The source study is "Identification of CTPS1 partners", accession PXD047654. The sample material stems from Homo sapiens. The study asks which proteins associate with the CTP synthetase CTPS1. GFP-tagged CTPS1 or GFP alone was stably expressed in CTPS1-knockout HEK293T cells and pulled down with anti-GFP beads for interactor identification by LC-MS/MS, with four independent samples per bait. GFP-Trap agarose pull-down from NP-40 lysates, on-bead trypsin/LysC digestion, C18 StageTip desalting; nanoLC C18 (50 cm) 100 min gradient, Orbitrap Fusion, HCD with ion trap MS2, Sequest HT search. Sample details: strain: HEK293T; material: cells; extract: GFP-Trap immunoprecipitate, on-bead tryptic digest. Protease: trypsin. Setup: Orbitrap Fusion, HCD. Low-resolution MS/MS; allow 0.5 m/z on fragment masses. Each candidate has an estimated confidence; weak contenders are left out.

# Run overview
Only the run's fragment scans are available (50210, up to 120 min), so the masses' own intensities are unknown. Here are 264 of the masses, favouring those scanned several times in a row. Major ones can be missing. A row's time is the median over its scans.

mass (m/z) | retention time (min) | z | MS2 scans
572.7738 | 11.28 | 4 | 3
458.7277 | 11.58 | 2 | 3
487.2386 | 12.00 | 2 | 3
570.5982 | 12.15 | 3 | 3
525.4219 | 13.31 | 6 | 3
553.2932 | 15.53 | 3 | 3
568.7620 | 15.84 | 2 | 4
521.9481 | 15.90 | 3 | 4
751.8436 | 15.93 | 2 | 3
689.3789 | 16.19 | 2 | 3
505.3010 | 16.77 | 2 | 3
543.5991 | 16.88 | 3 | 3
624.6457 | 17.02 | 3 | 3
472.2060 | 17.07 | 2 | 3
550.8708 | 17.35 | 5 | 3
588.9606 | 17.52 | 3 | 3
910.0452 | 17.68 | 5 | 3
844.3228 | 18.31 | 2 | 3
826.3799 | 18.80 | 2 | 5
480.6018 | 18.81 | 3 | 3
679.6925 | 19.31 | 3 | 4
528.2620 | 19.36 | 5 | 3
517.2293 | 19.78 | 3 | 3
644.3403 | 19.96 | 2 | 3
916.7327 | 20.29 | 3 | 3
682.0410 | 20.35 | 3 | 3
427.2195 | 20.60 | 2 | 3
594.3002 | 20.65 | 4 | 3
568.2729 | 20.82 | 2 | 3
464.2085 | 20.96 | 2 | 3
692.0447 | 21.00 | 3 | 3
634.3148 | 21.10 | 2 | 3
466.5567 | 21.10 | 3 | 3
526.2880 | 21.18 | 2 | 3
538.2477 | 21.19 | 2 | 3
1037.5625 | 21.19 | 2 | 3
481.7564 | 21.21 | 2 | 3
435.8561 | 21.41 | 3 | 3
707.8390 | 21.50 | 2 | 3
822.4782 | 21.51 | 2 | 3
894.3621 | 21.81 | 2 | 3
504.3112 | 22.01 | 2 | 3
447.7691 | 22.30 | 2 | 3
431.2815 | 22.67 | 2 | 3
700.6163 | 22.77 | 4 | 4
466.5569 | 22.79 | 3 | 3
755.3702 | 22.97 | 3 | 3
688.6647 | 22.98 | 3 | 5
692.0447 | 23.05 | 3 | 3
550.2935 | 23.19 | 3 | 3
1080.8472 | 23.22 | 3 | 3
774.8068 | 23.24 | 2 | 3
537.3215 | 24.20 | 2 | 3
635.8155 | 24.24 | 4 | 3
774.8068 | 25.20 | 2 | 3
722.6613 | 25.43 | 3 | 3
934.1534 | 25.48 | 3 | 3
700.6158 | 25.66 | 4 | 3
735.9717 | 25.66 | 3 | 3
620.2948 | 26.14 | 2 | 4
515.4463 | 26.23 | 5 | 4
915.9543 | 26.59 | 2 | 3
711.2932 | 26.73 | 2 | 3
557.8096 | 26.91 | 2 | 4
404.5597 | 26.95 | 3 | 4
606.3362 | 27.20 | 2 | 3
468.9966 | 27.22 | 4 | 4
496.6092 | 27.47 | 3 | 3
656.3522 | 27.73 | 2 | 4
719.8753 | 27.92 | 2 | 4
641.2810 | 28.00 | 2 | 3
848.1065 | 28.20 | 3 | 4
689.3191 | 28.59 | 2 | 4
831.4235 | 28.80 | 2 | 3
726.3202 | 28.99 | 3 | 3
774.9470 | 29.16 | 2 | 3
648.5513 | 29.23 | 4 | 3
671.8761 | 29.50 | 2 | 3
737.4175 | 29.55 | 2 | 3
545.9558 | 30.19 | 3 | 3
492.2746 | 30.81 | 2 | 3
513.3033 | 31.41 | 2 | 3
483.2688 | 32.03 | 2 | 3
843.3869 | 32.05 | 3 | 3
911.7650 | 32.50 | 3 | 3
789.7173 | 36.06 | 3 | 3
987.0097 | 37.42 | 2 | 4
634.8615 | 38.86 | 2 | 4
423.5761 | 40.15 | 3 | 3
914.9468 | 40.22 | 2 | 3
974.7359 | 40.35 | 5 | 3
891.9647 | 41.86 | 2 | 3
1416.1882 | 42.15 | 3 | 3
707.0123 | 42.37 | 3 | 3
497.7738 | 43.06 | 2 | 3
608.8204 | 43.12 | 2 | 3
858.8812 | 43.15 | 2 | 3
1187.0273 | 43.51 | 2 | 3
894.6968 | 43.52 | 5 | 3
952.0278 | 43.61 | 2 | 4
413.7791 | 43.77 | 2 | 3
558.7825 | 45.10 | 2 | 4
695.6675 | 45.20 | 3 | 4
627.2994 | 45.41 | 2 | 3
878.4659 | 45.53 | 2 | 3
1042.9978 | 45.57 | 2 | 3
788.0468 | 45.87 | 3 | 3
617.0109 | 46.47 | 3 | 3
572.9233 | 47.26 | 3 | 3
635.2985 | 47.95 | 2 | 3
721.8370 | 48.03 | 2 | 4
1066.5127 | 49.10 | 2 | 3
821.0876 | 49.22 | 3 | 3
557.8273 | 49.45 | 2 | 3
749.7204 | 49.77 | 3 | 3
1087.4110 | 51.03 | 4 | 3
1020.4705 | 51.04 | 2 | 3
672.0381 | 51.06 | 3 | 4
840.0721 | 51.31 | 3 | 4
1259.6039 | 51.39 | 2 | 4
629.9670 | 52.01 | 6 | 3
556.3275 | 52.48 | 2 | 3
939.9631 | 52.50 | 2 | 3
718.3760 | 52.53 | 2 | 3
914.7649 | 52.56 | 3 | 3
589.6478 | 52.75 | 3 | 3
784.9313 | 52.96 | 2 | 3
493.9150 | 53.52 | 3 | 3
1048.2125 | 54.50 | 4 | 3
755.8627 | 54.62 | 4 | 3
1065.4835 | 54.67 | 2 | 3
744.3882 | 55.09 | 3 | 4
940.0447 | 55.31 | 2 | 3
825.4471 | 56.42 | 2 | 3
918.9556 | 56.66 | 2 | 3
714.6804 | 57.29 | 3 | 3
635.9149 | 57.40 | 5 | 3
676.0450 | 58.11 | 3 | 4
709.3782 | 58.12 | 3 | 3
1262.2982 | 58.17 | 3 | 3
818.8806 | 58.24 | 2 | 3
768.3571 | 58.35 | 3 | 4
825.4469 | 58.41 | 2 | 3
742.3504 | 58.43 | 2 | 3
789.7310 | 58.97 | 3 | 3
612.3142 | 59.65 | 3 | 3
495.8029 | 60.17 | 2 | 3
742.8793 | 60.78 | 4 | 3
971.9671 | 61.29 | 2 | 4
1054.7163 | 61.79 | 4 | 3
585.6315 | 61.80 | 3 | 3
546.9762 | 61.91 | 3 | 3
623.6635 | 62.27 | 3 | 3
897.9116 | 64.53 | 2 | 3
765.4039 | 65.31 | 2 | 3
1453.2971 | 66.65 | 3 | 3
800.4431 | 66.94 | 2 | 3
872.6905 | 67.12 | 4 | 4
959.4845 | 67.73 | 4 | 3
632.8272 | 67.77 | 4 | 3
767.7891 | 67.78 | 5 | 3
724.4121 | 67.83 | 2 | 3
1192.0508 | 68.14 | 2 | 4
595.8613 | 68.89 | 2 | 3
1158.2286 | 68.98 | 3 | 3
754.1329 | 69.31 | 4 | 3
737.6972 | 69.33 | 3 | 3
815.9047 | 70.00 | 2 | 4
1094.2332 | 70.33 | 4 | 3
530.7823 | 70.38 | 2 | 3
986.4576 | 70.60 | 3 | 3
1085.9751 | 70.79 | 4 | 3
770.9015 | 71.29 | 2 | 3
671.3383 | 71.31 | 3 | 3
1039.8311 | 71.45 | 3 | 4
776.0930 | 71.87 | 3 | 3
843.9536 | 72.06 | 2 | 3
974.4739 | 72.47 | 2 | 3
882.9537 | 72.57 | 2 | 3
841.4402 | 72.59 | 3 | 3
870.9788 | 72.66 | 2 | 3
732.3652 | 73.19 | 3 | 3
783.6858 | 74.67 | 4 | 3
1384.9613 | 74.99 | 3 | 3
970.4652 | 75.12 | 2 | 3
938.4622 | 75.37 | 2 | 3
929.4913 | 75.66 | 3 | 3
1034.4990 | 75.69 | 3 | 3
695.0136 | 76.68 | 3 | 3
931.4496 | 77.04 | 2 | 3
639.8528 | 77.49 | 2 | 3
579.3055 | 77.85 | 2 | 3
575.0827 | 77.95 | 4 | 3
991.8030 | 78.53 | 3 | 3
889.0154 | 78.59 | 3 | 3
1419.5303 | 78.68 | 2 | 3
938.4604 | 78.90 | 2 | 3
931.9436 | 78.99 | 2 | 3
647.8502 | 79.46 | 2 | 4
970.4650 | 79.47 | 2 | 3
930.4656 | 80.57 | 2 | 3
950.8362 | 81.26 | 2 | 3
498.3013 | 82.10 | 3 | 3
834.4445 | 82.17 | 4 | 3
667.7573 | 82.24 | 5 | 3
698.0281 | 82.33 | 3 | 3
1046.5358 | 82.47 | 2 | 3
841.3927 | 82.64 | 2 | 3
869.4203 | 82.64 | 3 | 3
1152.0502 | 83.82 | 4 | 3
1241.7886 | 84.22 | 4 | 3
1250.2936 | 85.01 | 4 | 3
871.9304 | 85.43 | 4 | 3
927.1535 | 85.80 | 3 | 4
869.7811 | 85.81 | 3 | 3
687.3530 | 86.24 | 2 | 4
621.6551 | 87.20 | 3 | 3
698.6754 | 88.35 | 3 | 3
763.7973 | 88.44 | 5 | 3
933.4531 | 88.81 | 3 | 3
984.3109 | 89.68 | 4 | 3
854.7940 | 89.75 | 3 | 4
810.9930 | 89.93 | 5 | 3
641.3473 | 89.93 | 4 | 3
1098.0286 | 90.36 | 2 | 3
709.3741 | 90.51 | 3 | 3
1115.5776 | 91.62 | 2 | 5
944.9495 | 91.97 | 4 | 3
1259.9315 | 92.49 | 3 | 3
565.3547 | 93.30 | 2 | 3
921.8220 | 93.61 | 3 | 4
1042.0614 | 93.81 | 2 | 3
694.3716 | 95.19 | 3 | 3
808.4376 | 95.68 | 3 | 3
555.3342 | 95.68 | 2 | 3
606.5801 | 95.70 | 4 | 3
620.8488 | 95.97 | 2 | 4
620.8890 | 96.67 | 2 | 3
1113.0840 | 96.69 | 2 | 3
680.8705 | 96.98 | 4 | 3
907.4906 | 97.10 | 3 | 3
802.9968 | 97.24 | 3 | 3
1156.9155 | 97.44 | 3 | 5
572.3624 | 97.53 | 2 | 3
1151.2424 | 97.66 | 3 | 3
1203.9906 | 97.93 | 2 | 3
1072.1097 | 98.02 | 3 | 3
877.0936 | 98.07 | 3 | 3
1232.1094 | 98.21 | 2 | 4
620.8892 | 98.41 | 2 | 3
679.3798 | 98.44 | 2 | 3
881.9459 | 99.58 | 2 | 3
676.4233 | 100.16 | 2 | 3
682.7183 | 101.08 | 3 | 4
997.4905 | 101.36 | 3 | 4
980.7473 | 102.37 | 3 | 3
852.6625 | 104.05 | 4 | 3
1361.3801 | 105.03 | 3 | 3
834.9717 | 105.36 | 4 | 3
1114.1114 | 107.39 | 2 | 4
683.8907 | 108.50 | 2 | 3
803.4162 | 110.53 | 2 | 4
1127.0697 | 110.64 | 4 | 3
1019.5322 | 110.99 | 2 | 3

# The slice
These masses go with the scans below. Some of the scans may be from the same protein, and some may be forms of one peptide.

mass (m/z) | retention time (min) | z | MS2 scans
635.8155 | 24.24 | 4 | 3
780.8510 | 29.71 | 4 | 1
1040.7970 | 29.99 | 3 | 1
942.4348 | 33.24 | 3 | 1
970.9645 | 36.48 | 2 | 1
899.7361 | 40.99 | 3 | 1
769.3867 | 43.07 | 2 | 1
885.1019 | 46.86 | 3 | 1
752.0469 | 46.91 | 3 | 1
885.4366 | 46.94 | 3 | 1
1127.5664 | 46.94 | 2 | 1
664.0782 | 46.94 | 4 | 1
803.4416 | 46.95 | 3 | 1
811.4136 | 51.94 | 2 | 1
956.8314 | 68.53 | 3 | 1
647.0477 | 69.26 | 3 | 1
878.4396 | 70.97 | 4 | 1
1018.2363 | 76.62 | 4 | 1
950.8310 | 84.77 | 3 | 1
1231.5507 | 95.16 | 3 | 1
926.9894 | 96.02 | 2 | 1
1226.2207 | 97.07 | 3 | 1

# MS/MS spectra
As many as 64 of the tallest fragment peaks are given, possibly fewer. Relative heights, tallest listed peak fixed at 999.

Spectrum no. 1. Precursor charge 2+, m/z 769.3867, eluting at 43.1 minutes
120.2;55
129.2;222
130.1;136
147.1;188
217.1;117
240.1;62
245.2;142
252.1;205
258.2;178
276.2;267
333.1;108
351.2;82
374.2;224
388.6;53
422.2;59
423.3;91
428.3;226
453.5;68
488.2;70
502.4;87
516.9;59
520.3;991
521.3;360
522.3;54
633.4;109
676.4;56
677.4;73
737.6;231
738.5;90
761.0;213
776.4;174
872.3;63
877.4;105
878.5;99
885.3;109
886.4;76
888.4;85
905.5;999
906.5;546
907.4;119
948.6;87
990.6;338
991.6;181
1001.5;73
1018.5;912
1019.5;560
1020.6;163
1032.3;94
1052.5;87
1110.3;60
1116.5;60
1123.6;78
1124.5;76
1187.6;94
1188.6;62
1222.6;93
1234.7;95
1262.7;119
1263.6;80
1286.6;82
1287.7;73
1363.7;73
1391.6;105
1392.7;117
Assignments: 147.1 = y1+, 276.2 = y2+, 423.3 = y3+, 520.3 = y4+, 633.4 = y5+, 428.3 = b4+, 776.4 = b7+, 905.5 = b8+, 453.5 = b8++, 1018.5 = b9+, 1262.7 = b11+, 1391.6 = b12+, 258.2 = y2-H2O+, 502.4 = y4-H2O+, 888.4 = b8-NH3+, 1001.5 = b9-NH3+, 677.4 = a6+, 990.6 = a9+, 129.2 = a1+ or y1-H2O+, 120.2 = Imm-F, 521.3 = y4+ 13C, 906.5 = b8+ 13C, 1019.5 = b9+ 13C, 1263.6 = b11+ 13C
Match: RGVDYNAEIPFEK (confidence 99%)

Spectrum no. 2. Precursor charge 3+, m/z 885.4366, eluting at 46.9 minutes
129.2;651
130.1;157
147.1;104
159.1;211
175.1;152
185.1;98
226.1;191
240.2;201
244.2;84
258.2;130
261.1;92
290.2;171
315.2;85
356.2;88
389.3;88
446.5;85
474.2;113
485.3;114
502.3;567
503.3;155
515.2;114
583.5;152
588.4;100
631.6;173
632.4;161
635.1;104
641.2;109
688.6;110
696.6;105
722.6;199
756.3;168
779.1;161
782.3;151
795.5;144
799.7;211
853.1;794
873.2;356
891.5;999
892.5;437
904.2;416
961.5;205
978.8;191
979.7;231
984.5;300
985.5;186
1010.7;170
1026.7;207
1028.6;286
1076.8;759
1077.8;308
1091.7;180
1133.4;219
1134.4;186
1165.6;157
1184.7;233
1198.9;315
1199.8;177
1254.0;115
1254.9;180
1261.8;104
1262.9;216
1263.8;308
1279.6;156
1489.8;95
Assignments: 147.1 = y1+, 261.1 = y2+, 891.5 = y8+, 446.5 = y8++, 1028.6 = y9+, 1165.6 = y10+, 583.5 = y10++, 696.6 = y12++, 904.2 = y15++, 1133.4 = y19++, 1198.9 = y20++, 799.7 = y20+++, 258.2 = b2+, 389.3 = b3+, 984.5 = b8+, 688.6 = b11++, 588.4 = b14+++, 129.2 = y1-H2O+, 244.2 = y2-NH3+, 1489.8 = y13-NH3+, 240.2 = b2-H2O+, 873.2 = b14-H2O++, 485.3 = b4-NH3+ or y5-NH3+, 502.3 = y5+ or b4+, 1076.8 = b17++ or y18++, 1254.0 = b21++ or y21-H2O++, 892.5 = y8+ 13C, 985.5 = b8+ 13C
Match: KEMITMLHYDLLHHPYEPSGNK via the M+1 peak (confidence 98%)

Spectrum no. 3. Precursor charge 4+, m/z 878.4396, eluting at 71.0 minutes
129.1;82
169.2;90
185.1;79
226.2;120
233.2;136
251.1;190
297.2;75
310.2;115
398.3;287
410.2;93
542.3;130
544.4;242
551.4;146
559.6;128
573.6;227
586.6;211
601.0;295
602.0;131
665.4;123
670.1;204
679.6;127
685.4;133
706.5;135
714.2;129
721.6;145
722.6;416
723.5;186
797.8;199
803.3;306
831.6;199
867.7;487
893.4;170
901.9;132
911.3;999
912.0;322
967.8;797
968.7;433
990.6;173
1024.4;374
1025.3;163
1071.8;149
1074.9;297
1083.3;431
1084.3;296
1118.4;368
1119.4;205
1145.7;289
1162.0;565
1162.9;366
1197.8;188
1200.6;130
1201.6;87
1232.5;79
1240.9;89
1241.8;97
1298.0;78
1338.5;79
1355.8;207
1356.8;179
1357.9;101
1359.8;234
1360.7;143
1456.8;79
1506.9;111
Assignments: 721.6 = y13++, 803.3 = y14++, 867.7 = y15++, 911.3 = y16++, 967.8 = y17++, 1024.4 = y18++, 1074.9 = y19++, 1162.0 = y21++, 1232.5 = y23-NH3++, 685.4 = b7-H2O+, 1118.4 = b11+ or y20++, 1240.9 = y23++ or b24-H2O++
Match: QTAEESGITNSASSTLLSEYNVTNNSVALRTPR (confidence 90%)

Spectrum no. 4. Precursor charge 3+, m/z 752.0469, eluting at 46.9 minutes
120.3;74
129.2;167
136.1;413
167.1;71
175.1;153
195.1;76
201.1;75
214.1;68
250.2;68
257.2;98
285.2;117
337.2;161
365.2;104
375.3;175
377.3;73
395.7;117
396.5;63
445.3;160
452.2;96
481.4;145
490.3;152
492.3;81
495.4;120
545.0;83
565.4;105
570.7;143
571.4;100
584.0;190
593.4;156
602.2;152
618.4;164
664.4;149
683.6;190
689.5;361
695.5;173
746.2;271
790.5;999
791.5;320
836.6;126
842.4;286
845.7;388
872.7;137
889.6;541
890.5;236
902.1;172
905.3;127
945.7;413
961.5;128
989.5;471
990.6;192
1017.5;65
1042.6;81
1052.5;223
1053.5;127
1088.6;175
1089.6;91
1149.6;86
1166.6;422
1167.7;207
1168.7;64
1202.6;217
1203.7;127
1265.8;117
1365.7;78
Assignments: 175.1 = y1+, 375.3 = y3+, 490.3 = y4+, 618.4 = y5+, 689.5 = y6+, 790.5 = y7+, 889.6 = y8+, 445.3 = y8++, 1052.5 = y9+, 1166.6 = y10+, 584.0 = y10++, 1265.8 = y11+, 845.7 = y15++, 902.1 = y16++, 945.7 = y17++, 1042.6 = y19++, 695.5 = y19+++, 365.2 = b4+, 452.2 = b5+, 565.4 = b6+, 842.4 = b9+, 989.5 = b10+, 495.4 = b10++, 1088.6 = b11+, 1202.6 = b12+, 602.2 = b12++, 1365.7 = b13+, 683.6 = b13++, 1149.6 = y10-NH3+, 836.6 = y15-H2O++, 545.0 = b11++ or y14+++, 746.2 = p-H2O+++, 120.3 = Imm-F, 136.1 = Imm-Y, 791.5 = y7+ 13C, 890.5 = y8+ 13C, 990.6 = b10+ 13C, 1053.5 = y9+ 13C, 1089.6 = b11+ 13C, 1167.7 = y10+ 13C, 1203.7 = b12+ 13C
Match: VAGHSLGYGFVNYVTAKDAER (confidence 99%)

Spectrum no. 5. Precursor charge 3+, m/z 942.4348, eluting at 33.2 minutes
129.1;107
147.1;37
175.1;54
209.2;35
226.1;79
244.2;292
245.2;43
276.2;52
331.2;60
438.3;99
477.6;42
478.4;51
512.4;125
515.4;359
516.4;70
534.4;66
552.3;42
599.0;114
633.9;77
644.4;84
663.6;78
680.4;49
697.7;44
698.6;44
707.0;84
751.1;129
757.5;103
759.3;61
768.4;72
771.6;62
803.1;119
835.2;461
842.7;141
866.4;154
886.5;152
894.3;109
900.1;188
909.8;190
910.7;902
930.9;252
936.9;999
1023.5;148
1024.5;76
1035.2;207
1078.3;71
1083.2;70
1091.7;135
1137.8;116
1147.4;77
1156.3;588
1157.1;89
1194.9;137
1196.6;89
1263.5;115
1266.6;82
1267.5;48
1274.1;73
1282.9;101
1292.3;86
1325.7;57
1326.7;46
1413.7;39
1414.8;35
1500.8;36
Assignments: 147.1 = y1+, 244.2 = y2+, 331.2 = y3+, 515.4 = y5+, 644.4 = y6+, 757.5 = y7+, 886.5 = y8+, 1023.5 = y9+, 512.4 = y9++, 1266.6 = y11+, 633.9 = y11++, 1413.7 = y12+, 1500.8 = y13+, 751.1 = y13++, 1137.8 = y20++, 1194.9 = y21++, 1263.5 = y22++, 842.7 = y22+++, 866.4 = y23+++, 900.1 = y24+++, 438.3 = b4+, 552.3 = b5+, 768.4 = b7+, 1196.6 = b11+, 599.0 = b11++, 1325.7 = b12+, 707.0 = b13++, 1035.2 = b18++, 1091.7 = b19++, 1156.3 = b20++, 129.1 = y1-H2O+, 226.1 = y2-H2O+, 771.6 = b14-H2O++, 1282.9 = b23-H2O++, 516.4 = y5+ 13C, 1024.5 = y9+ 13C, 1267.5 = y11+ 13C, 1326.7 = b12+ 13C, 1414.8 = y12+ 13C
Match: KTAHNSEADLEESFNEHELEPSSPK (confidence 99%)

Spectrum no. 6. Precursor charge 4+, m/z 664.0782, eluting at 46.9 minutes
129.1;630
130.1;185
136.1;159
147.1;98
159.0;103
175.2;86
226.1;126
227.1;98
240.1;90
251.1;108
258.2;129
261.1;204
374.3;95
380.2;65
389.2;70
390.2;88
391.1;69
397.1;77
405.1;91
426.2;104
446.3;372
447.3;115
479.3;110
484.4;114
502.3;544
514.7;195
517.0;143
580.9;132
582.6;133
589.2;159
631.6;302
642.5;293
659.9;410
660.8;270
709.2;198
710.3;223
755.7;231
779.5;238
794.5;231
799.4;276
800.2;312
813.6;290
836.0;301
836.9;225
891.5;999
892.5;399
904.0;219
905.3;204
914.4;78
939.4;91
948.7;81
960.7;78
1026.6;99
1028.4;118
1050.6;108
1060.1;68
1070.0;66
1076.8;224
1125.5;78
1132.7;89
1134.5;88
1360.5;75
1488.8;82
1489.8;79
Assignments: 147.1 = y1+, 261.1 = y2+, 405.1 = y4+, 794.5 = y7+, 891.5 = y8+, 446.3 = y8++, 1028.4 = y9+, 904.0 = y15++, 960.7 = y16++, 258.2 = b2+, 389.2 = b3+, 1488.8 = b12+, 813.6 = b13++, 1125.5 = b18++, 779.5 = b19+++, 484.4 = b4-H2O+ or y5-H2O+, 502.3 = y5+ or b4+, 1076.8 = y18++ or b17++, 659.9 = p-H2O++++, 136.1 = Imm-Y, 892.5 = y8+ 13C
Match: KEMITMLHYDLLHHPYEPSGNK (confidence 99%)

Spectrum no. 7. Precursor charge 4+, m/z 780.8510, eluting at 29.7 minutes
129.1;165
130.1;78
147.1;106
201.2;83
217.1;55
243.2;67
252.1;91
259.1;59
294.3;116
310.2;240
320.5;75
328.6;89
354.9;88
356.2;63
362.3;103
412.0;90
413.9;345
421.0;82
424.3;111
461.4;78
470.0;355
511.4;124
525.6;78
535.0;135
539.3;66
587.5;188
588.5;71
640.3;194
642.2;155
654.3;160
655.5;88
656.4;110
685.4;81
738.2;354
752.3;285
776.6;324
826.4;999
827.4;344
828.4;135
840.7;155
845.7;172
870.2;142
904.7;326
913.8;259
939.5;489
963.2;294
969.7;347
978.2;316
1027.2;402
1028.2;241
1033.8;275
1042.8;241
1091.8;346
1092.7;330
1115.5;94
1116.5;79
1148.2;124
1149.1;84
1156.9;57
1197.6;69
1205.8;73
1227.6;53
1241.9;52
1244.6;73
Assignments: 147.1 = y1+, 362.3 = y3+, 587.5 = y5+, 294.3 = y5++, 1027.2 = y17++, 1091.8 = y18++, 1148.2 = y19++, 1205.8 = y20++, 310.2 = b3+, 424.3 = b4+, 511.4 = b5+, 640.3 = b6+, 356.2 = b7++, 826.4 = b8+, 413.9 = b8++, 939.5 = b9+, 535.0 = b10++, 1197.6 = b11+, 129.1 = y1-H2O+, 656.4 = y6-H3PO4+, 421.0 = y8-H3PO4++, 969.7 = y9-H3PO4+, 870.2 = y15-H3PO4++, 913.8 = y16-H3PO4++, 978.2 = y17-H3PO4++, 1042.8 = y18-H3PO4++, 1156.9 = y20-H3PO4++, 470.0 = y8++ or b9++, 685.4 = b18+++ or y17+++, 845.7 = y14++ or b22+++, 776.6 = p-H2O++++, 588.5 = y5+ 13C, 827.4 = b8+ 13C
Match: TAHNSEADLEESFNEHELEPSS[Phospho]PKSKK (confidence 95%)

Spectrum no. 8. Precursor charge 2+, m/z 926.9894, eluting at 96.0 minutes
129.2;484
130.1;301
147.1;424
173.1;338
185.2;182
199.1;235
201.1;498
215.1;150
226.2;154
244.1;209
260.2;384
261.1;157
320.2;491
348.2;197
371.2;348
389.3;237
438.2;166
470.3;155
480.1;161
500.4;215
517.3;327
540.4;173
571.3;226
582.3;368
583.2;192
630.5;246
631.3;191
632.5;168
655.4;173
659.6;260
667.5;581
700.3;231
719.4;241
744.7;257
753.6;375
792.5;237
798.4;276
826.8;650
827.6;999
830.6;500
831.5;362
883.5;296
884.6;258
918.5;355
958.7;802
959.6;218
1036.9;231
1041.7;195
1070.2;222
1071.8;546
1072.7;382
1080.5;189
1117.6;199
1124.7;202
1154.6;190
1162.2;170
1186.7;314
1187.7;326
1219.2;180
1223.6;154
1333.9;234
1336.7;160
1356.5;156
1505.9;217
Assignments: 147.1 = y1+, 260.2 = y2+, 389.3 = y3+, 517.3 = y4+, 630.5 = y5+, 830.6 = y7+, 958.7 = y8+, 480.1 = y8++, 1071.8 = y9+, 1186.7 = y10+, 1333.9 = y11+, 1505.9 = y13+, 753.6 = y13++, 201.1 = b2+, 348.2 = b3+, 1124.7 = b10+, 1223.6 = b11+, 1336.7 = b12+, 129.2 = y1-H2O+, 500.4 = y4-NH3+, 173.1 = a2+, 320.2 = a3+, 667.5 = y11++ or b6+, 918.5 = p-H2O++, 959.6 = y8+ 13C, 1072.7 = y9+ 13C
Match: AEFGDFDIKTVLQEIK (confidence 99%)

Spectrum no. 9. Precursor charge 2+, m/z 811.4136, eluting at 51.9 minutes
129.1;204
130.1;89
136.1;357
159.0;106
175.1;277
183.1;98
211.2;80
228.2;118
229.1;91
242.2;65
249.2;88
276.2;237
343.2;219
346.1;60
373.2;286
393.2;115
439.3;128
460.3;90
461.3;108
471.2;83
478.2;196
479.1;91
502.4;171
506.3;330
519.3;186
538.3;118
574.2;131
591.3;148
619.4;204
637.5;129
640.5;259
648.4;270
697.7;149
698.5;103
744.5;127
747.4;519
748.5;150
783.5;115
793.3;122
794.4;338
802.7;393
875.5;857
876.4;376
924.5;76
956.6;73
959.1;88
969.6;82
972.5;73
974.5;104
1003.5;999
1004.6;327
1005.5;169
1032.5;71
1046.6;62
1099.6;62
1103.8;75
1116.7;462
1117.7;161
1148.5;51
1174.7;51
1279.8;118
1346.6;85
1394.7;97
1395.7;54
Assignments: 175.1 = y1+, 276.2 = y2+, 519.3 = y4+, 648.4 = y5+, 875.5 = y7+, 1003.5 = y8+, 502.4 = y8++, 1116.7 = y9+, 1279.8 = y10+, 640.5 = y10++, 1394.7 = y11+, 228.2 = b3+, 343.2 = b4+, 506.3 = b5+, 619.4 = b6+, 974.5 = b9+, 1103.8 = b10+, 1346.6 = b12+, 1099.6 = y9-NH3+, 211.2 = b3-NH3+, 956.6 = b9-H2O+, 478.2 = a5+, 591.3 = a6+, 747.4 = y6+ or b7+, 802.7 = p-H2O++, 136.1 = Imm-Y, 876.4 = y7+ 13C, 1004.6 = y8+ 13C, 1117.7 = y9+ 13C, 1395.7 = y11+ 13C
Match: GGLDYLKQVENETR (confidence 99%)

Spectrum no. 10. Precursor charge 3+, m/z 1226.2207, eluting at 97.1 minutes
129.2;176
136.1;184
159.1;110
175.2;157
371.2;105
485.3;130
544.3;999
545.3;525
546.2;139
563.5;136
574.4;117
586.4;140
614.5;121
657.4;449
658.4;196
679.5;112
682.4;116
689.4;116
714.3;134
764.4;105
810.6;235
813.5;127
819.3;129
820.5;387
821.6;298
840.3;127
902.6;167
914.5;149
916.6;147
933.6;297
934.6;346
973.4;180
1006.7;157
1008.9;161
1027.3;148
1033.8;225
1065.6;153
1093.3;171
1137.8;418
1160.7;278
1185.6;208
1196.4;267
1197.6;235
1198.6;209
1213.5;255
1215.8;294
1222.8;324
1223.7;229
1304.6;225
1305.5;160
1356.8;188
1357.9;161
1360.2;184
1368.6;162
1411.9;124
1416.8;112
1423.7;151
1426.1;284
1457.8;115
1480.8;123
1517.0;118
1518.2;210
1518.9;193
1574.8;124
Assignments: 175.2 = y1+, 544.3 = y5+, 657.4 = y6+, 820.5 = y7+, 933.6 = y8+, 1160.7 = y10+, 1093.3 = y18++, 840.3 = b8+, 689.4 = b13++, 810.6 = b15++, 1222.8 = y20-H2O++, 1197.6 = b12-NH3+, 136.1 = Imm-Y, 159.1 = Imm-W, 658.4 = y6+ 13C, 1198.6 = b12-NH3+ 13C
Match: QGMSHGELSSEAYNQVWEECYSQVLYLPGQSR via the M+1 peak (confidence 85%); alternatively something else (confidence 15%)

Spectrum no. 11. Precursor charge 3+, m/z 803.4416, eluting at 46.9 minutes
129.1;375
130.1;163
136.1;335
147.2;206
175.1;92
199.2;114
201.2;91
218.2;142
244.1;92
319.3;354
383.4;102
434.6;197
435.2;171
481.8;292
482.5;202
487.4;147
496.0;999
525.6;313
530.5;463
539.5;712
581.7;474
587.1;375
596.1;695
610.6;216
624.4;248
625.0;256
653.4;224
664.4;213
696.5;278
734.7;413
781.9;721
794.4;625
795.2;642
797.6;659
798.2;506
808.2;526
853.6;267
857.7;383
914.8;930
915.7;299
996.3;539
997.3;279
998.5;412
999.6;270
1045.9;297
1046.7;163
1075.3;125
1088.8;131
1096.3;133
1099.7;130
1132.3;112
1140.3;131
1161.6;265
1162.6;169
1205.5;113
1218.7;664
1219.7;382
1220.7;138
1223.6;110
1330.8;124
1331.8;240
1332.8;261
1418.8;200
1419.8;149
Assignments: 147.2 = y1+, 218.2 = y2+, 319.3 = y3+, 794.4 = y7+, 998.5 = y9+, 1161.6 = y10+, 1218.7 = y11+, 1331.8 = y12+, 1418.8 = y13+, 383.4 = b3+, 853.6 = b8+, 496.0 = b9++, 539.5 = b10++, 596.1 = b11++, 624.4 = b12++, 734.7 = b14++, 808.2 = b15++, 857.7 = b16++, 914.8 = b17++, 996.3 = b18++, 664.4 = b18+++, 1045.9 = b19++, 1096.3 = b20++, 129.1 = y1-H2O+, 201.2 = y2-NH3+, 587.1 = b11-H2O++, 199.2 = a2+, 797.6 = p-H2O+++, 136.1 = Imm-Y, 999.6 = y9+ 13C, 1162.6 = y10+ 13C, 1219.7 = y11+ 13C, 1419.8 = y13+ 13C
Match: LIRDKVAGHSLGYGFVNYVTAK (confidence 99%)

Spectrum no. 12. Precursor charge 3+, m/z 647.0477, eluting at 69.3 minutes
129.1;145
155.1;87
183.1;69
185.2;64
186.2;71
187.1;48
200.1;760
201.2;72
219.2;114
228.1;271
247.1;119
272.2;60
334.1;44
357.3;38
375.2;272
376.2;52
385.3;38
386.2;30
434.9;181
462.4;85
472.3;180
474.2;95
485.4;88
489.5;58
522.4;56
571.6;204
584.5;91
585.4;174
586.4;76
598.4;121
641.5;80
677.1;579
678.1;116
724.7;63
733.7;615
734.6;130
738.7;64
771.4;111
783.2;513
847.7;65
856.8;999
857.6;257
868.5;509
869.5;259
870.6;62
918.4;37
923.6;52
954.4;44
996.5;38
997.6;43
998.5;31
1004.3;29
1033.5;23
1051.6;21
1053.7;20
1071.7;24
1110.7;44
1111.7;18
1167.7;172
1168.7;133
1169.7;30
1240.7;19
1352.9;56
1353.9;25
Assignments: 272.2 = y2+, 385.3 = y3+, 472.3 = y4+, 585.4 = y5+, 771.4 = y6+, 868.5 = y7+, 434.9 = y7++, 996.5 = y8+, 1110.7 = y9+, 1167.7 = y10+, 584.5 = y10++, 677.1 = y12++, 733.7 = y13++, 783.2 = y14++, 856.8 = y15++, 571.6 = y15+++, 228.1 = b2+, 375.2 = b3+, 474.2 = b4+, 1071.7 = b10+, 847.7 = y15-H2O++, 357.3 = b3-H2O+, 1053.7 = b10-H2O+, 200.1 = a2+, 376.2 = b3+ 13C, 586.4 = y5+ 13C, 869.5 = y7+ 13C, 1111.7 = y9+ 13C
Match: NIFVIGKGNKPWISLPR (confidence 99%)

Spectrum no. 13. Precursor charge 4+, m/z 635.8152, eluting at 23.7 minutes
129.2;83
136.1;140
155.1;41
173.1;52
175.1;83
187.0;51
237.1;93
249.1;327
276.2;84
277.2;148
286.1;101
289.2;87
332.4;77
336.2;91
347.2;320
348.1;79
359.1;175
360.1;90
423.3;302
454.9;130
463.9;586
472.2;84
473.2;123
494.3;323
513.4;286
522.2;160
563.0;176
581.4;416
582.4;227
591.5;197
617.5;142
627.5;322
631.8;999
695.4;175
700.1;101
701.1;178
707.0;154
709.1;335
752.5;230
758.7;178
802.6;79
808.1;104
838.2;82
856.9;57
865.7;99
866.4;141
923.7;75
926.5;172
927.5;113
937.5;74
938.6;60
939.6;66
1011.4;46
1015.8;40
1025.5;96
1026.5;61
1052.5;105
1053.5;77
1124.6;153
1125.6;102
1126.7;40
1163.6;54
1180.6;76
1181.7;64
Assignments: 175.1 = y1+, 276.2 = y2+, 347.2 = y3+, 494.3 = y4+, 581.4 = y5+, 695.4 = y6+, 752.5 = y7+, 866.4 = y8+, 937.5 = y9+, 1052.5 = y10+, 1180.6 = y11+, 709.1 = y13++, 473.2 = y13+++, 758.7 = y14++, 808.1 = y15++, 865.7 = y16++, 1011.4 = y19++, 707.0 = y20+++, 286.1 = b2+, 423.3 = b3+, 289.2 = b5++, 926.5 = b8+, 463.9 = b8++, 1025.5 = b9+, 513.4 = b9++, 1124.6 = b10+, 563.0 = b10++, 802.6 = b14++, 838.2 = b15++, 923.7 = b17++, 1163.6 = y11-NH3+, 927.5 = b8+ 13C, 1026.5 = b9+ 13C, 1053.5 = y10+ 13C, 1125.6 = b10+ 13C, 1181.7 = y11+ 13C
Match: ERHPGSFDVVHVKDANGNSFATR (confidence 99%)

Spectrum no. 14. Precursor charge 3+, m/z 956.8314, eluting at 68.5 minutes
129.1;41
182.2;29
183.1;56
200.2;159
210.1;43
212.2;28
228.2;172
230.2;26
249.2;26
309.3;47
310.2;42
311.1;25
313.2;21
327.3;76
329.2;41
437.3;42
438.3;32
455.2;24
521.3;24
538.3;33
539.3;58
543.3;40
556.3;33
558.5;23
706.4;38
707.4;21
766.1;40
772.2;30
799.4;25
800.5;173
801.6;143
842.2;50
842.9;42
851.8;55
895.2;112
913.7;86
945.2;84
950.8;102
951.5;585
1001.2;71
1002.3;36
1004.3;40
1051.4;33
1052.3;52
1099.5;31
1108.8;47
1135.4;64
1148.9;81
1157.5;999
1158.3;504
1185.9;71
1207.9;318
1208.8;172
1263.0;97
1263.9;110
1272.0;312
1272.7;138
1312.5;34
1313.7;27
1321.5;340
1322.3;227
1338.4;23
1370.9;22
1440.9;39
Assignments: 543.3 = y5+, 800.5 = y8+, 851.8 = y16++, 895.2 = y17++, 951.5 = y18++, 1001.2 = y19++, 1108.8 = y21++, 1157.5 = y22++, 1207.9 = y23++, 1272.0 = y24++, 1321.5 = y25++, 1370.9 = y26++, 228.2 = b2+, 327.3 = b3+, 455.2 = b4+, 556.3 = b5+, 210.1 = b2-H2O+, 309.3 = b3-H2O+, 437.3 = b4-H2O+, 538.3 = b5-H2O+, 539.3 = b5-NH3+, 200.2 = a2+, 1263.0 = y24-H2O++ or y24-NH3++
Match: QVVQTPNTVLSTPFRTPSN[Deamidated]GAEGLTPR (confidence 85%); alternatively something else (confidence 15%)

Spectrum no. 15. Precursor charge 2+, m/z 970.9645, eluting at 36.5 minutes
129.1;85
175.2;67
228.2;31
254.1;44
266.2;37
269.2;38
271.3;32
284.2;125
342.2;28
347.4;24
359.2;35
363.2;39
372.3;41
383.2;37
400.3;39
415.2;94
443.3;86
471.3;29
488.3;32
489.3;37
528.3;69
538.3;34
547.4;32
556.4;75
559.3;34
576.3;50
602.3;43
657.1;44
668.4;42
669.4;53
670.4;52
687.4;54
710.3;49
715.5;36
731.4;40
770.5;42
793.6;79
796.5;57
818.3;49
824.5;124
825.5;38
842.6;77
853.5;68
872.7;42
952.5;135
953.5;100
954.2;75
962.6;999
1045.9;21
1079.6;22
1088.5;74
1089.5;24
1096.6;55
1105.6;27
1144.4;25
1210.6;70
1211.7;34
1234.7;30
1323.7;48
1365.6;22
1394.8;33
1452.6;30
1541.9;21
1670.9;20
Assignments: 175.2 = y1+, 489.3 = y4+, 576.3 = y5+, 853.5 = y7+, 1096.6 = y9+, 1210.6 = y10+, 1323.7 = y11+, 1394.8 = y12+, 1541.9 = y13+, 1670.9 = y14+, 400.3 = b3+, 547.4 = b4+, 731.4 = b6+, 1088.5 = b9+, 1365.6 = b11+, 1452.6 = b12+, 359.2 = y3-NH3+, 471.3 = y4-H2O+, 559.3 = y5-NH3+, 1079.6 = y9-NH3+, 254.1 = b2-NH3+, 383.2 = b3-NH3+, 372.3 = a3+, 1089.5 = b9+ 13C, 1211.7 = y10+ 13C
Match: NREFALNNENYSLSNR (confidence 99%)

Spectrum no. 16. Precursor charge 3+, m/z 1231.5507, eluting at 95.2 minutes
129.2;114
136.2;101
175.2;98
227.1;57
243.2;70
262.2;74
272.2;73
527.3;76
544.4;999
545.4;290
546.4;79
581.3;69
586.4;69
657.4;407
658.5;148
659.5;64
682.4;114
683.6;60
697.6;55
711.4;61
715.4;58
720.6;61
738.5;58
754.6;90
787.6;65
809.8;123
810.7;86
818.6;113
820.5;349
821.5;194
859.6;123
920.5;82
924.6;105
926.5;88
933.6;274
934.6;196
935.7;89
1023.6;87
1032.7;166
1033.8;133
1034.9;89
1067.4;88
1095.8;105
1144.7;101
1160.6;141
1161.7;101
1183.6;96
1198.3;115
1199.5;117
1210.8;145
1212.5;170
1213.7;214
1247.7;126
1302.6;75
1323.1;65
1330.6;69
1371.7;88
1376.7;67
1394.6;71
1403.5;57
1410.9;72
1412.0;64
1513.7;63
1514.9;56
Assignments: 175.2 = y1+, 262.2 = y2+, 544.4 = y5+, 657.4 = y6+, 820.5 = y7+, 933.6 = y8+, 1032.7 = y9+, 1160.6 = y10+, 1247.7 = y11+, 1410.9 = y12+, 1513.7 = y13+, 697.6 = b13++, 754.6 = b14++, 818.6 = b15++, 1330.6 = b23++, 527.3 = y5-NH3+, 926.5 = b9-NH3+, 1212.5 = b12-H2O+, 1376.7 = b13-NH3+, 715.4 = a7+, 136.2 = Imm-Y, 545.4 = y5+ 13C, 658.5 = y6+ 13C, 821.5 = y7+ 13C, 934.6 = y8+ 13C, 1033.8 = y9+ 13C, 1161.7 = y10+ 13C, 1412.0 = y12+ 13C
Match: QGM[Oxidation]SHGELSSEAYNQVWEECYSQVLYLPGQSR via the M+1 peak (confidence 55%); alternatively QGM[Oxidation]SHGELSSEAYN[Deamidated]QVWEECYSQVLYLPGQSR (confidence 25%); alternatively QGM[Oxidation]SHGELSSEAYNQ[Deamidated]VWEECYSQVLYLPGQSR (confidence 5%); alternatively something else (confidence 15%)

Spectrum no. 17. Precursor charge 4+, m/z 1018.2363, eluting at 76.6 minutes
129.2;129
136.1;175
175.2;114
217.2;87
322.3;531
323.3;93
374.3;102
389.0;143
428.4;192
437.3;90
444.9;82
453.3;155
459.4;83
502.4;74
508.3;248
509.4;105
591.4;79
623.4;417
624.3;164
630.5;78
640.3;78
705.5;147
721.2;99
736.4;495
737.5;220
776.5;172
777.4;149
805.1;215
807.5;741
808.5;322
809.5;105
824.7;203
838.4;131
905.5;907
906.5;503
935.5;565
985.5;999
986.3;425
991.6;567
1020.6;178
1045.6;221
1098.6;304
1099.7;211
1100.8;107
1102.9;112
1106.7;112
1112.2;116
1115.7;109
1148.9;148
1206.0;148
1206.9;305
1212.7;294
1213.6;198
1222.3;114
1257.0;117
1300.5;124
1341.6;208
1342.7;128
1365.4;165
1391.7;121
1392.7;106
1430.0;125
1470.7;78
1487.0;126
Assignments: 175.2 = y1+, 322.3 = y2+, 437.3 = y3+, 508.3 = y4+, 623.4 = y5+, 736.4 = y6+, 807.5 = y7+, 935.5 = y8+, 1098.6 = y9+, 1212.7 = y10+, 1341.6 = y11+, 1470.7 = y12+, 428.4 = b4+, 591.4 = b5+, 705.5 = b6+, 776.5 = b7+, 389.0 = b7++, 905.5 = b8+, 453.3 = b8++, 1115.7 = b10+, 1391.7 = b12+, 824.7 = b14++, 1148.9 = b20++, 1257.0 = b22++, 838.4 = b22+++, 1300.5 = b23++, 991.6 = b26+++, 1045.6 = b27+++, 1112.2 = b29+++, 129.2 = a1+, 136.1 = Imm-Y, 509.4 = y4+ 13C, 624.3 = y5+ 13C, 737.5 = y6+ 13C, 808.5 = y7+ 13C, 906.5 = b8+ 13C, 1099.7 = y9+ 13C, 1213.6 = y10+ 13C, 1342.7 = y11+ 13C, 1392.7 = b12+ 13C
Match: RGVDYNAEIPFEKKPALGFYDTSEENYQALDADFR via the M+1 peak (confidence 90%); alternatively RGVDYNAEIPFEKKPALGFYDTSEEN[Deamidated]YQALDADFR (confidence 5%)

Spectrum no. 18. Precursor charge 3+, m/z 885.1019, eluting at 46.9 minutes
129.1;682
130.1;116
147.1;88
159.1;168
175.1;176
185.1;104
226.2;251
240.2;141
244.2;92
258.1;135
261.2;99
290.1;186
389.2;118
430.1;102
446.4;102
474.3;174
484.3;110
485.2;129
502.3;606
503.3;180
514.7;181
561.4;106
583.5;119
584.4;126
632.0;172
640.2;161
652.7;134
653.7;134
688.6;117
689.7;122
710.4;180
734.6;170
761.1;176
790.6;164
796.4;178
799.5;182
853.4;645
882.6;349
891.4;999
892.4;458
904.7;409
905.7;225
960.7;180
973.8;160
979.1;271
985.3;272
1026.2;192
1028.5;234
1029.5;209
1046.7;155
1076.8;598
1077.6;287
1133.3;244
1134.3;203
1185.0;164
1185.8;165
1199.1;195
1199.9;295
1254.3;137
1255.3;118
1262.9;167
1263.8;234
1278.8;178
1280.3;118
Same neutral mass as scan 6, at another charge and at about the same time. Shared peaks include that scan's b2+, b3+, y1+, y2+, y8+, y8++, y9+ and y16++.
Assignments: 147.1 = y1+, 261.2 = y2+, 891.4 = y8+, 446.4 = y8++, 1028.5 = y9+, 514.7 = y9++, 583.5 = y10++, 1278.8 = y11+, 640.2 = y11++, 960.7 = y16++, 1026.2 = y17++, 1133.3 = y19++, 799.5 = y20+++, 258.1 = b2+, 389.2 = b3+, 734.6 = b6+, 632.0 = b10++, 688.6 = b11++, 129.1 = y1-H2O+, 244.2 = y2-NH3+, 240.2 = b2-H2O+, 474.3 = a4+, 484.3 = b4-H2O+ or y5-H2O+, 485.2 = b4-NH3+ or y5-NH3+, 502.3 = y5+ or b4+, 1076.8 = y18++ or b17++, 1254.3 = b21++ or y21-H2O++, 892.4 = y8+ 13C
Match: KEMITMLHYDLLHHPYEPSGNK (confidence 99%)

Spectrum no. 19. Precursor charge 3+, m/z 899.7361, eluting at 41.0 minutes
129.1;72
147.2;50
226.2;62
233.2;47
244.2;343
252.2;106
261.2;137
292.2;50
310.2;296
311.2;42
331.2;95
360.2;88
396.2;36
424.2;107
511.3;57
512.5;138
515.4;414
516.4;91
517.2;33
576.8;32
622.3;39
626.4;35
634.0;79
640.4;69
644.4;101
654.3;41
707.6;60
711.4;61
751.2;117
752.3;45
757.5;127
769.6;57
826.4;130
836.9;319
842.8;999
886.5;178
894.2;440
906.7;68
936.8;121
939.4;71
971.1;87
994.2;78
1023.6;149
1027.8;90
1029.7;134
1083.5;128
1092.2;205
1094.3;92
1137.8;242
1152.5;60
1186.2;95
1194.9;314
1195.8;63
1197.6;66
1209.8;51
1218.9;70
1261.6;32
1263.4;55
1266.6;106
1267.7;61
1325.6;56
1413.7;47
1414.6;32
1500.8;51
Against scan 5, the neutral mass is about 128.10 Da lighter. The peaks in common include scan 5's y11+, y12+, y13+, y13++, y20++, y21++, y22++ and y22+++. Shifted by that mass, divided by the ion's charge: that scan's b4+ to 310.2 (b3+ here), b5+ to 424.2 (b4+ here), b7+ to 640.4 (b6+ here), b12+ to 1197.6 (b11+ here), b18++ to 971.1 (b17++ here).
Assignments: 147.2 = y1+, 244.2 = y2+, 331.2 = y3+, 515.4 = y5+, 644.4 = y6+, 757.5 = y7+, 886.5 = y8+, 1023.6 = y9+, 512.5 = y9++, 1152.5 = y10+, 576.8 = y10++, 1266.6 = y11+, 1413.7 = y12+, 1500.8 = y13+, 751.2 = y13++, 936.8 = y16++, 994.2 = y17++, 1029.7 = y18++, 1094.3 = y19++, 1137.8 = y20++, 1194.9 = y21++, 1263.4 = y22++, 842.8 = y22+++, 310.2 = b3+, 424.2 = b4+, 511.3 = b5+, 640.4 = b6+, 711.4 = b7+, 826.4 = b8+, 939.4 = b9+, 1197.6 = b11+, 906.7 = b16++, 971.1 = b17++, 1027.8 = b18++, 1092.2 = b19++, 129.1 = y1-H2O+, 226.2 = y2-H2O+, 626.4 = y6-H2O+, 292.2 = b3-H2O+, 622.3 = b6-H2O+, 396.2 = a4+, 516.4 = y5+ 13C, 1267.7 = y11+ 13C
Match: TAHNSEADLEESFNEHELEPSSPK (confidence 99%)

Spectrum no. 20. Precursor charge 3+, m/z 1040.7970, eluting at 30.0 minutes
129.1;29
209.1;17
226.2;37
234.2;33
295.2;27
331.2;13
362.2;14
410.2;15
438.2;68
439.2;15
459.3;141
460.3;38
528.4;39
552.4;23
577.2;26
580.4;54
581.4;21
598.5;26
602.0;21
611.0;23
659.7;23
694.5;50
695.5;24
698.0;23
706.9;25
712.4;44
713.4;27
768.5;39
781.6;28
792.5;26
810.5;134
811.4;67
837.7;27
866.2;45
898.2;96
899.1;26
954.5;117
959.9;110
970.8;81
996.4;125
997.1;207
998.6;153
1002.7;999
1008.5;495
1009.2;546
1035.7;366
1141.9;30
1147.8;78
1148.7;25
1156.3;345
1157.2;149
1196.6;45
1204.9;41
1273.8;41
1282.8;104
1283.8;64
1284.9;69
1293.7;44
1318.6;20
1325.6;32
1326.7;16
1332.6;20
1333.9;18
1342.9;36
Relative to scan 5, the neutral mass is about 295.09 Da heavier. Shared peaks include scan 5's b4+, b5+, b7+, b11+, b12+, b13++ and b20++. Moved by the same mass, divided by the ion's charge: that scan's y5+ to 810.5 (y7+ here), y9+ to 1318.6 (y11+ here), y11++ to 781.6 (y13++ here), y13++ to 898.2 (y15++ here).
Assignments: 234.2 = y2+, 459.3 = y4+, 810.5 = y7+, 1318.6 = y11+, 781.6 = y13++, 898.2 = y15++, 438.2 = b4+, 552.4 = b5+, 768.5 = b7+, 954.5 = b9+, 1196.6 = b11+, 1325.6 = b12+, 706.9 = b13++, 970.8 = b17++, 1156.3 = b20++, 129.1 = y1-H2O+, 528.4 = y5-H3PO4+, 712.4 = y7-H3PO4+, 792.5 = y7-H2O+, 611.0 = y11-H3PO4++, 698.0 = b13-H2O++, 1282.8 = b23-H3PO4++, 959.9 = b26-H3PO4+++, 1008.5 = p-H3PO4+++, 439.2 = b4+ 13C, 460.3 = y4+ 13C, 1326.7 = b12+ 13C
Match: KTAHNSEADLEESFNEHELEPSS[Phospho]PKSK (confidence 90%); alternatively KTAHNSEADLEESFNEHELEPS[Phospho]SPKSK (confidence 10%)

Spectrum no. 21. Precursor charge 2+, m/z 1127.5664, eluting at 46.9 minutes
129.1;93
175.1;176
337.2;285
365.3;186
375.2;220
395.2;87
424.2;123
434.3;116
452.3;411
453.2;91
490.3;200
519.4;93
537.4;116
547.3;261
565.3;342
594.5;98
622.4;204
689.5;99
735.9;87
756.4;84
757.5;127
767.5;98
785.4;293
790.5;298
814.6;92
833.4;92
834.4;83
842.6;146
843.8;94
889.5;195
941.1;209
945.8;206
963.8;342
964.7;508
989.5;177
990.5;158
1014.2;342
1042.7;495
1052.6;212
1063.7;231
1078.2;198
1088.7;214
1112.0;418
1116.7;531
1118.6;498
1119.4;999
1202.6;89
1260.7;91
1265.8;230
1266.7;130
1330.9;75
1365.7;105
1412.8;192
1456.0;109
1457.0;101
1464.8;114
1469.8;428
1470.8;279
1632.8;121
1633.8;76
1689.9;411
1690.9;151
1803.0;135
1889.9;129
The same neutral mass as scan 4, at another charge and at about the same time. The peaks in common include scan 4's y4+, y6+, y7+, y8+, y9+, y11+, y17++ and y19++.
Assignments: 175.1 = y1+, 375.2 = y3+, 490.3 = y4+, 689.5 = y6+, 790.5 = y7+, 889.5 = y8+, 1052.6 = y9+, 1265.8 = y11+, 1412.8 = y12+, 1469.8 = y13+, 1632.8 = y14+, 1689.9 = y15+, 1803.0 = y16+, 1889.9 = y17+, 945.8 = y17++, 1014.2 = y18++, 1042.7 = y19++, 1078.2 = y20++, 365.3 = b4+, 452.3 = b5+, 565.3 = b6+, 622.4 = b7+, 785.4 = b8+, 842.6 = b9+, 989.5 = b10+, 1088.7 = b11+, 1202.6 = b12+, 1365.7 = b13+, 1464.8 = b14+, 434.3 = b5-H2O+, 547.3 = b6-H2O+, 767.5 = b8-H2O+, 337.2 = a4+, 424.2 = a5+, 537.4 = a6+, 757.5 = a8+, 814.6 = a9+, 1118.6 = p-H2O++, 453.2 = b5+ 13C, 843.8 = b9+ 13C, 1266.7 = y11+ 13C, 1470.8 = y13+ 13C, 1633.8 = y14+ 13C, 1690.9 = y15+ 13C
Match: VAGHSLGYGFVNYVTAKDAER (confidence 99%)

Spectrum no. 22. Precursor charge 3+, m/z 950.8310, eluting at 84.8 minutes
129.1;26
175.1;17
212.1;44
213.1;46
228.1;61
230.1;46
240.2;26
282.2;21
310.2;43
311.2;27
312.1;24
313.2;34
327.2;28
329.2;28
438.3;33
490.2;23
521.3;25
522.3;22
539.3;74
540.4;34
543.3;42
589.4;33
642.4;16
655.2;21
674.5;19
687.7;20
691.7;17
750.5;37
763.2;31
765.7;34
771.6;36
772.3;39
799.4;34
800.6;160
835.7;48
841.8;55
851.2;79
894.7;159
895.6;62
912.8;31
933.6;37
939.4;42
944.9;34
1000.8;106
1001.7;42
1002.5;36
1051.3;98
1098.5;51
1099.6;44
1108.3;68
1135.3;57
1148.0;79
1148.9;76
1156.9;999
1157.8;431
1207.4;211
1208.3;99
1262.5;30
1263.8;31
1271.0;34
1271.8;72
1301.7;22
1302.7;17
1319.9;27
Relative to scan 14, the neutral mass is about 18.00 Da lighter. The peaks in common include scan 14's y5+, y17++ and y19++.
Assignments: 175.1 = y1+, 543.3 = y5+, 1098.5 = y11+, 894.7 = y17++, 1000.8 = y19++, 1051.3 = y20++, 1108.3 = y21++, 1156.9 = y22++, 1207.4 = y23++, 310.2 = b3+, 438.3 = b4+, 539.3 = b5+, 750.5 = b7+, 521.3 = b5-H2O+, 282.2 = a3+, 800.6 = y15++ or y8+, 540.4 = b5+ 13C, 1099.6 = y11+ 13C
Match: [Gln->pyro-Glu]-QVVQTPNTVLSTPFRTPSNGAEGLTPR (confidence 90%)

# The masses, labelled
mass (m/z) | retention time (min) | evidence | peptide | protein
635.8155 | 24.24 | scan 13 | ERHPGSFDVVHVKDANGNSFATR | RPS4X (or a close relative)
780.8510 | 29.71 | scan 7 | TAHNSEADLEESFNEHELEPSS[Phospho]PKSKK | PHF6
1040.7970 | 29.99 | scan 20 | KTAHNSEADLEESFNEHELEPSS[Phospho]PKSK (site uncertain) | PHF6
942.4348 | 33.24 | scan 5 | KTAHNSEADLEESFNEHELEPSSPK | PHF6
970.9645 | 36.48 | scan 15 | NREFALNNENYSLSNR | LUZP1
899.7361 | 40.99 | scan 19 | TAHNSEADLEESFNEHELEPSSPK | PHF6
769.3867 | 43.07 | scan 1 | RGVDYNAEIPFEK | CDC5L
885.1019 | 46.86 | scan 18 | KEMITMLHYDLLHHPYEPSGNK | CDC5L
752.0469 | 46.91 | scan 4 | VAGHSLGYGFVNYVTAKDAER | ELAVL1
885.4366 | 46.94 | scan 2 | KEMITMLHYDLLHHPYEPSGNK via the M+1 peak | CDC5L
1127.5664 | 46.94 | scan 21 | VAGHSLGYGFVNYVTAKDAER | ELAVL1
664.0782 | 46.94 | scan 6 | KEMITMLHYDLLHHPYEPSGNK | CDC5L
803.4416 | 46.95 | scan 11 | LIRDKVAGHSLGYGFVNYVTAK | ELAVL1
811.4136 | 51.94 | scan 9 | GGLDYLKQVENETR | LUZP1
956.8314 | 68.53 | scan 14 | QVVQTPNTVLSTPFRTPSN[Deamidated]GAEGLTPR | CDC5L
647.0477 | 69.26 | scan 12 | NIFVIGKGNKPWISLPR | RPS4X
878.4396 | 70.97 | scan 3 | QTAEESGITNSASSTLLSEYNVTNNSVALRTPR | CDC5L
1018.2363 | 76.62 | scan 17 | RGVDYNAEIPFEKKPALGFYDTSEENYQALDADFR via the M+1 peak | CDC5L
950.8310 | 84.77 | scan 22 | [Gln->pyro-Glu]-QVVQTPNTVLSTPFRTPSNGAEGLTPR | CDC5L
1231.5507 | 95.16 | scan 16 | QGM[Oxidation]SHGELSSEAYNQVWEECYSQVLYLPGQSR via the M+1 peak (uncertain) | CDC5L
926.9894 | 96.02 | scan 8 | AEFGDFDIKTVLQEIK | PHF6
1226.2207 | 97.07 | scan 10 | QGMSHGELSSEAYNQVWEECYSQVLYLPGQSR via the M+1 peak | CDC5L

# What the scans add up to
- Scans 1, 2, 3, 6, 10, 14, 16, 17, 18 and 22: 6 peptides of Cell division cycle 5-like protein (CDC5L, Q99459). These scans cover residues 206-240, 322-354, 400-426, 577-598 and 645-676 of its 802 residues.
- Scans 4, 11 and 21: 2 peptides of ELAV-like protein 1 (ELAVL1, Q15717). These scans cover residues 51-76 of its 326 residues.
- Scans 5, 7, 8, 19 and 20: 5 peptides of PHD finger protein 6 (PHF6, Q8IWS0). These scans cover residues 133-160 and 258-273 of its 365 residues.
- Scans 9 and 15: 2 peptides of Leucine zipper protein 1 (LUZP1, Q86V48). These scans cover residues 259-272 and 404-419 of its 1076 residues.
- Scans 12 and 13: 2 peptides of Small ribosomal subunit protein eS4, X isoform (RPS4X, P62701). These scans cover residues 199-221 and 224-240 of its 263 residues. 1 of the peptides could also come from a close relative.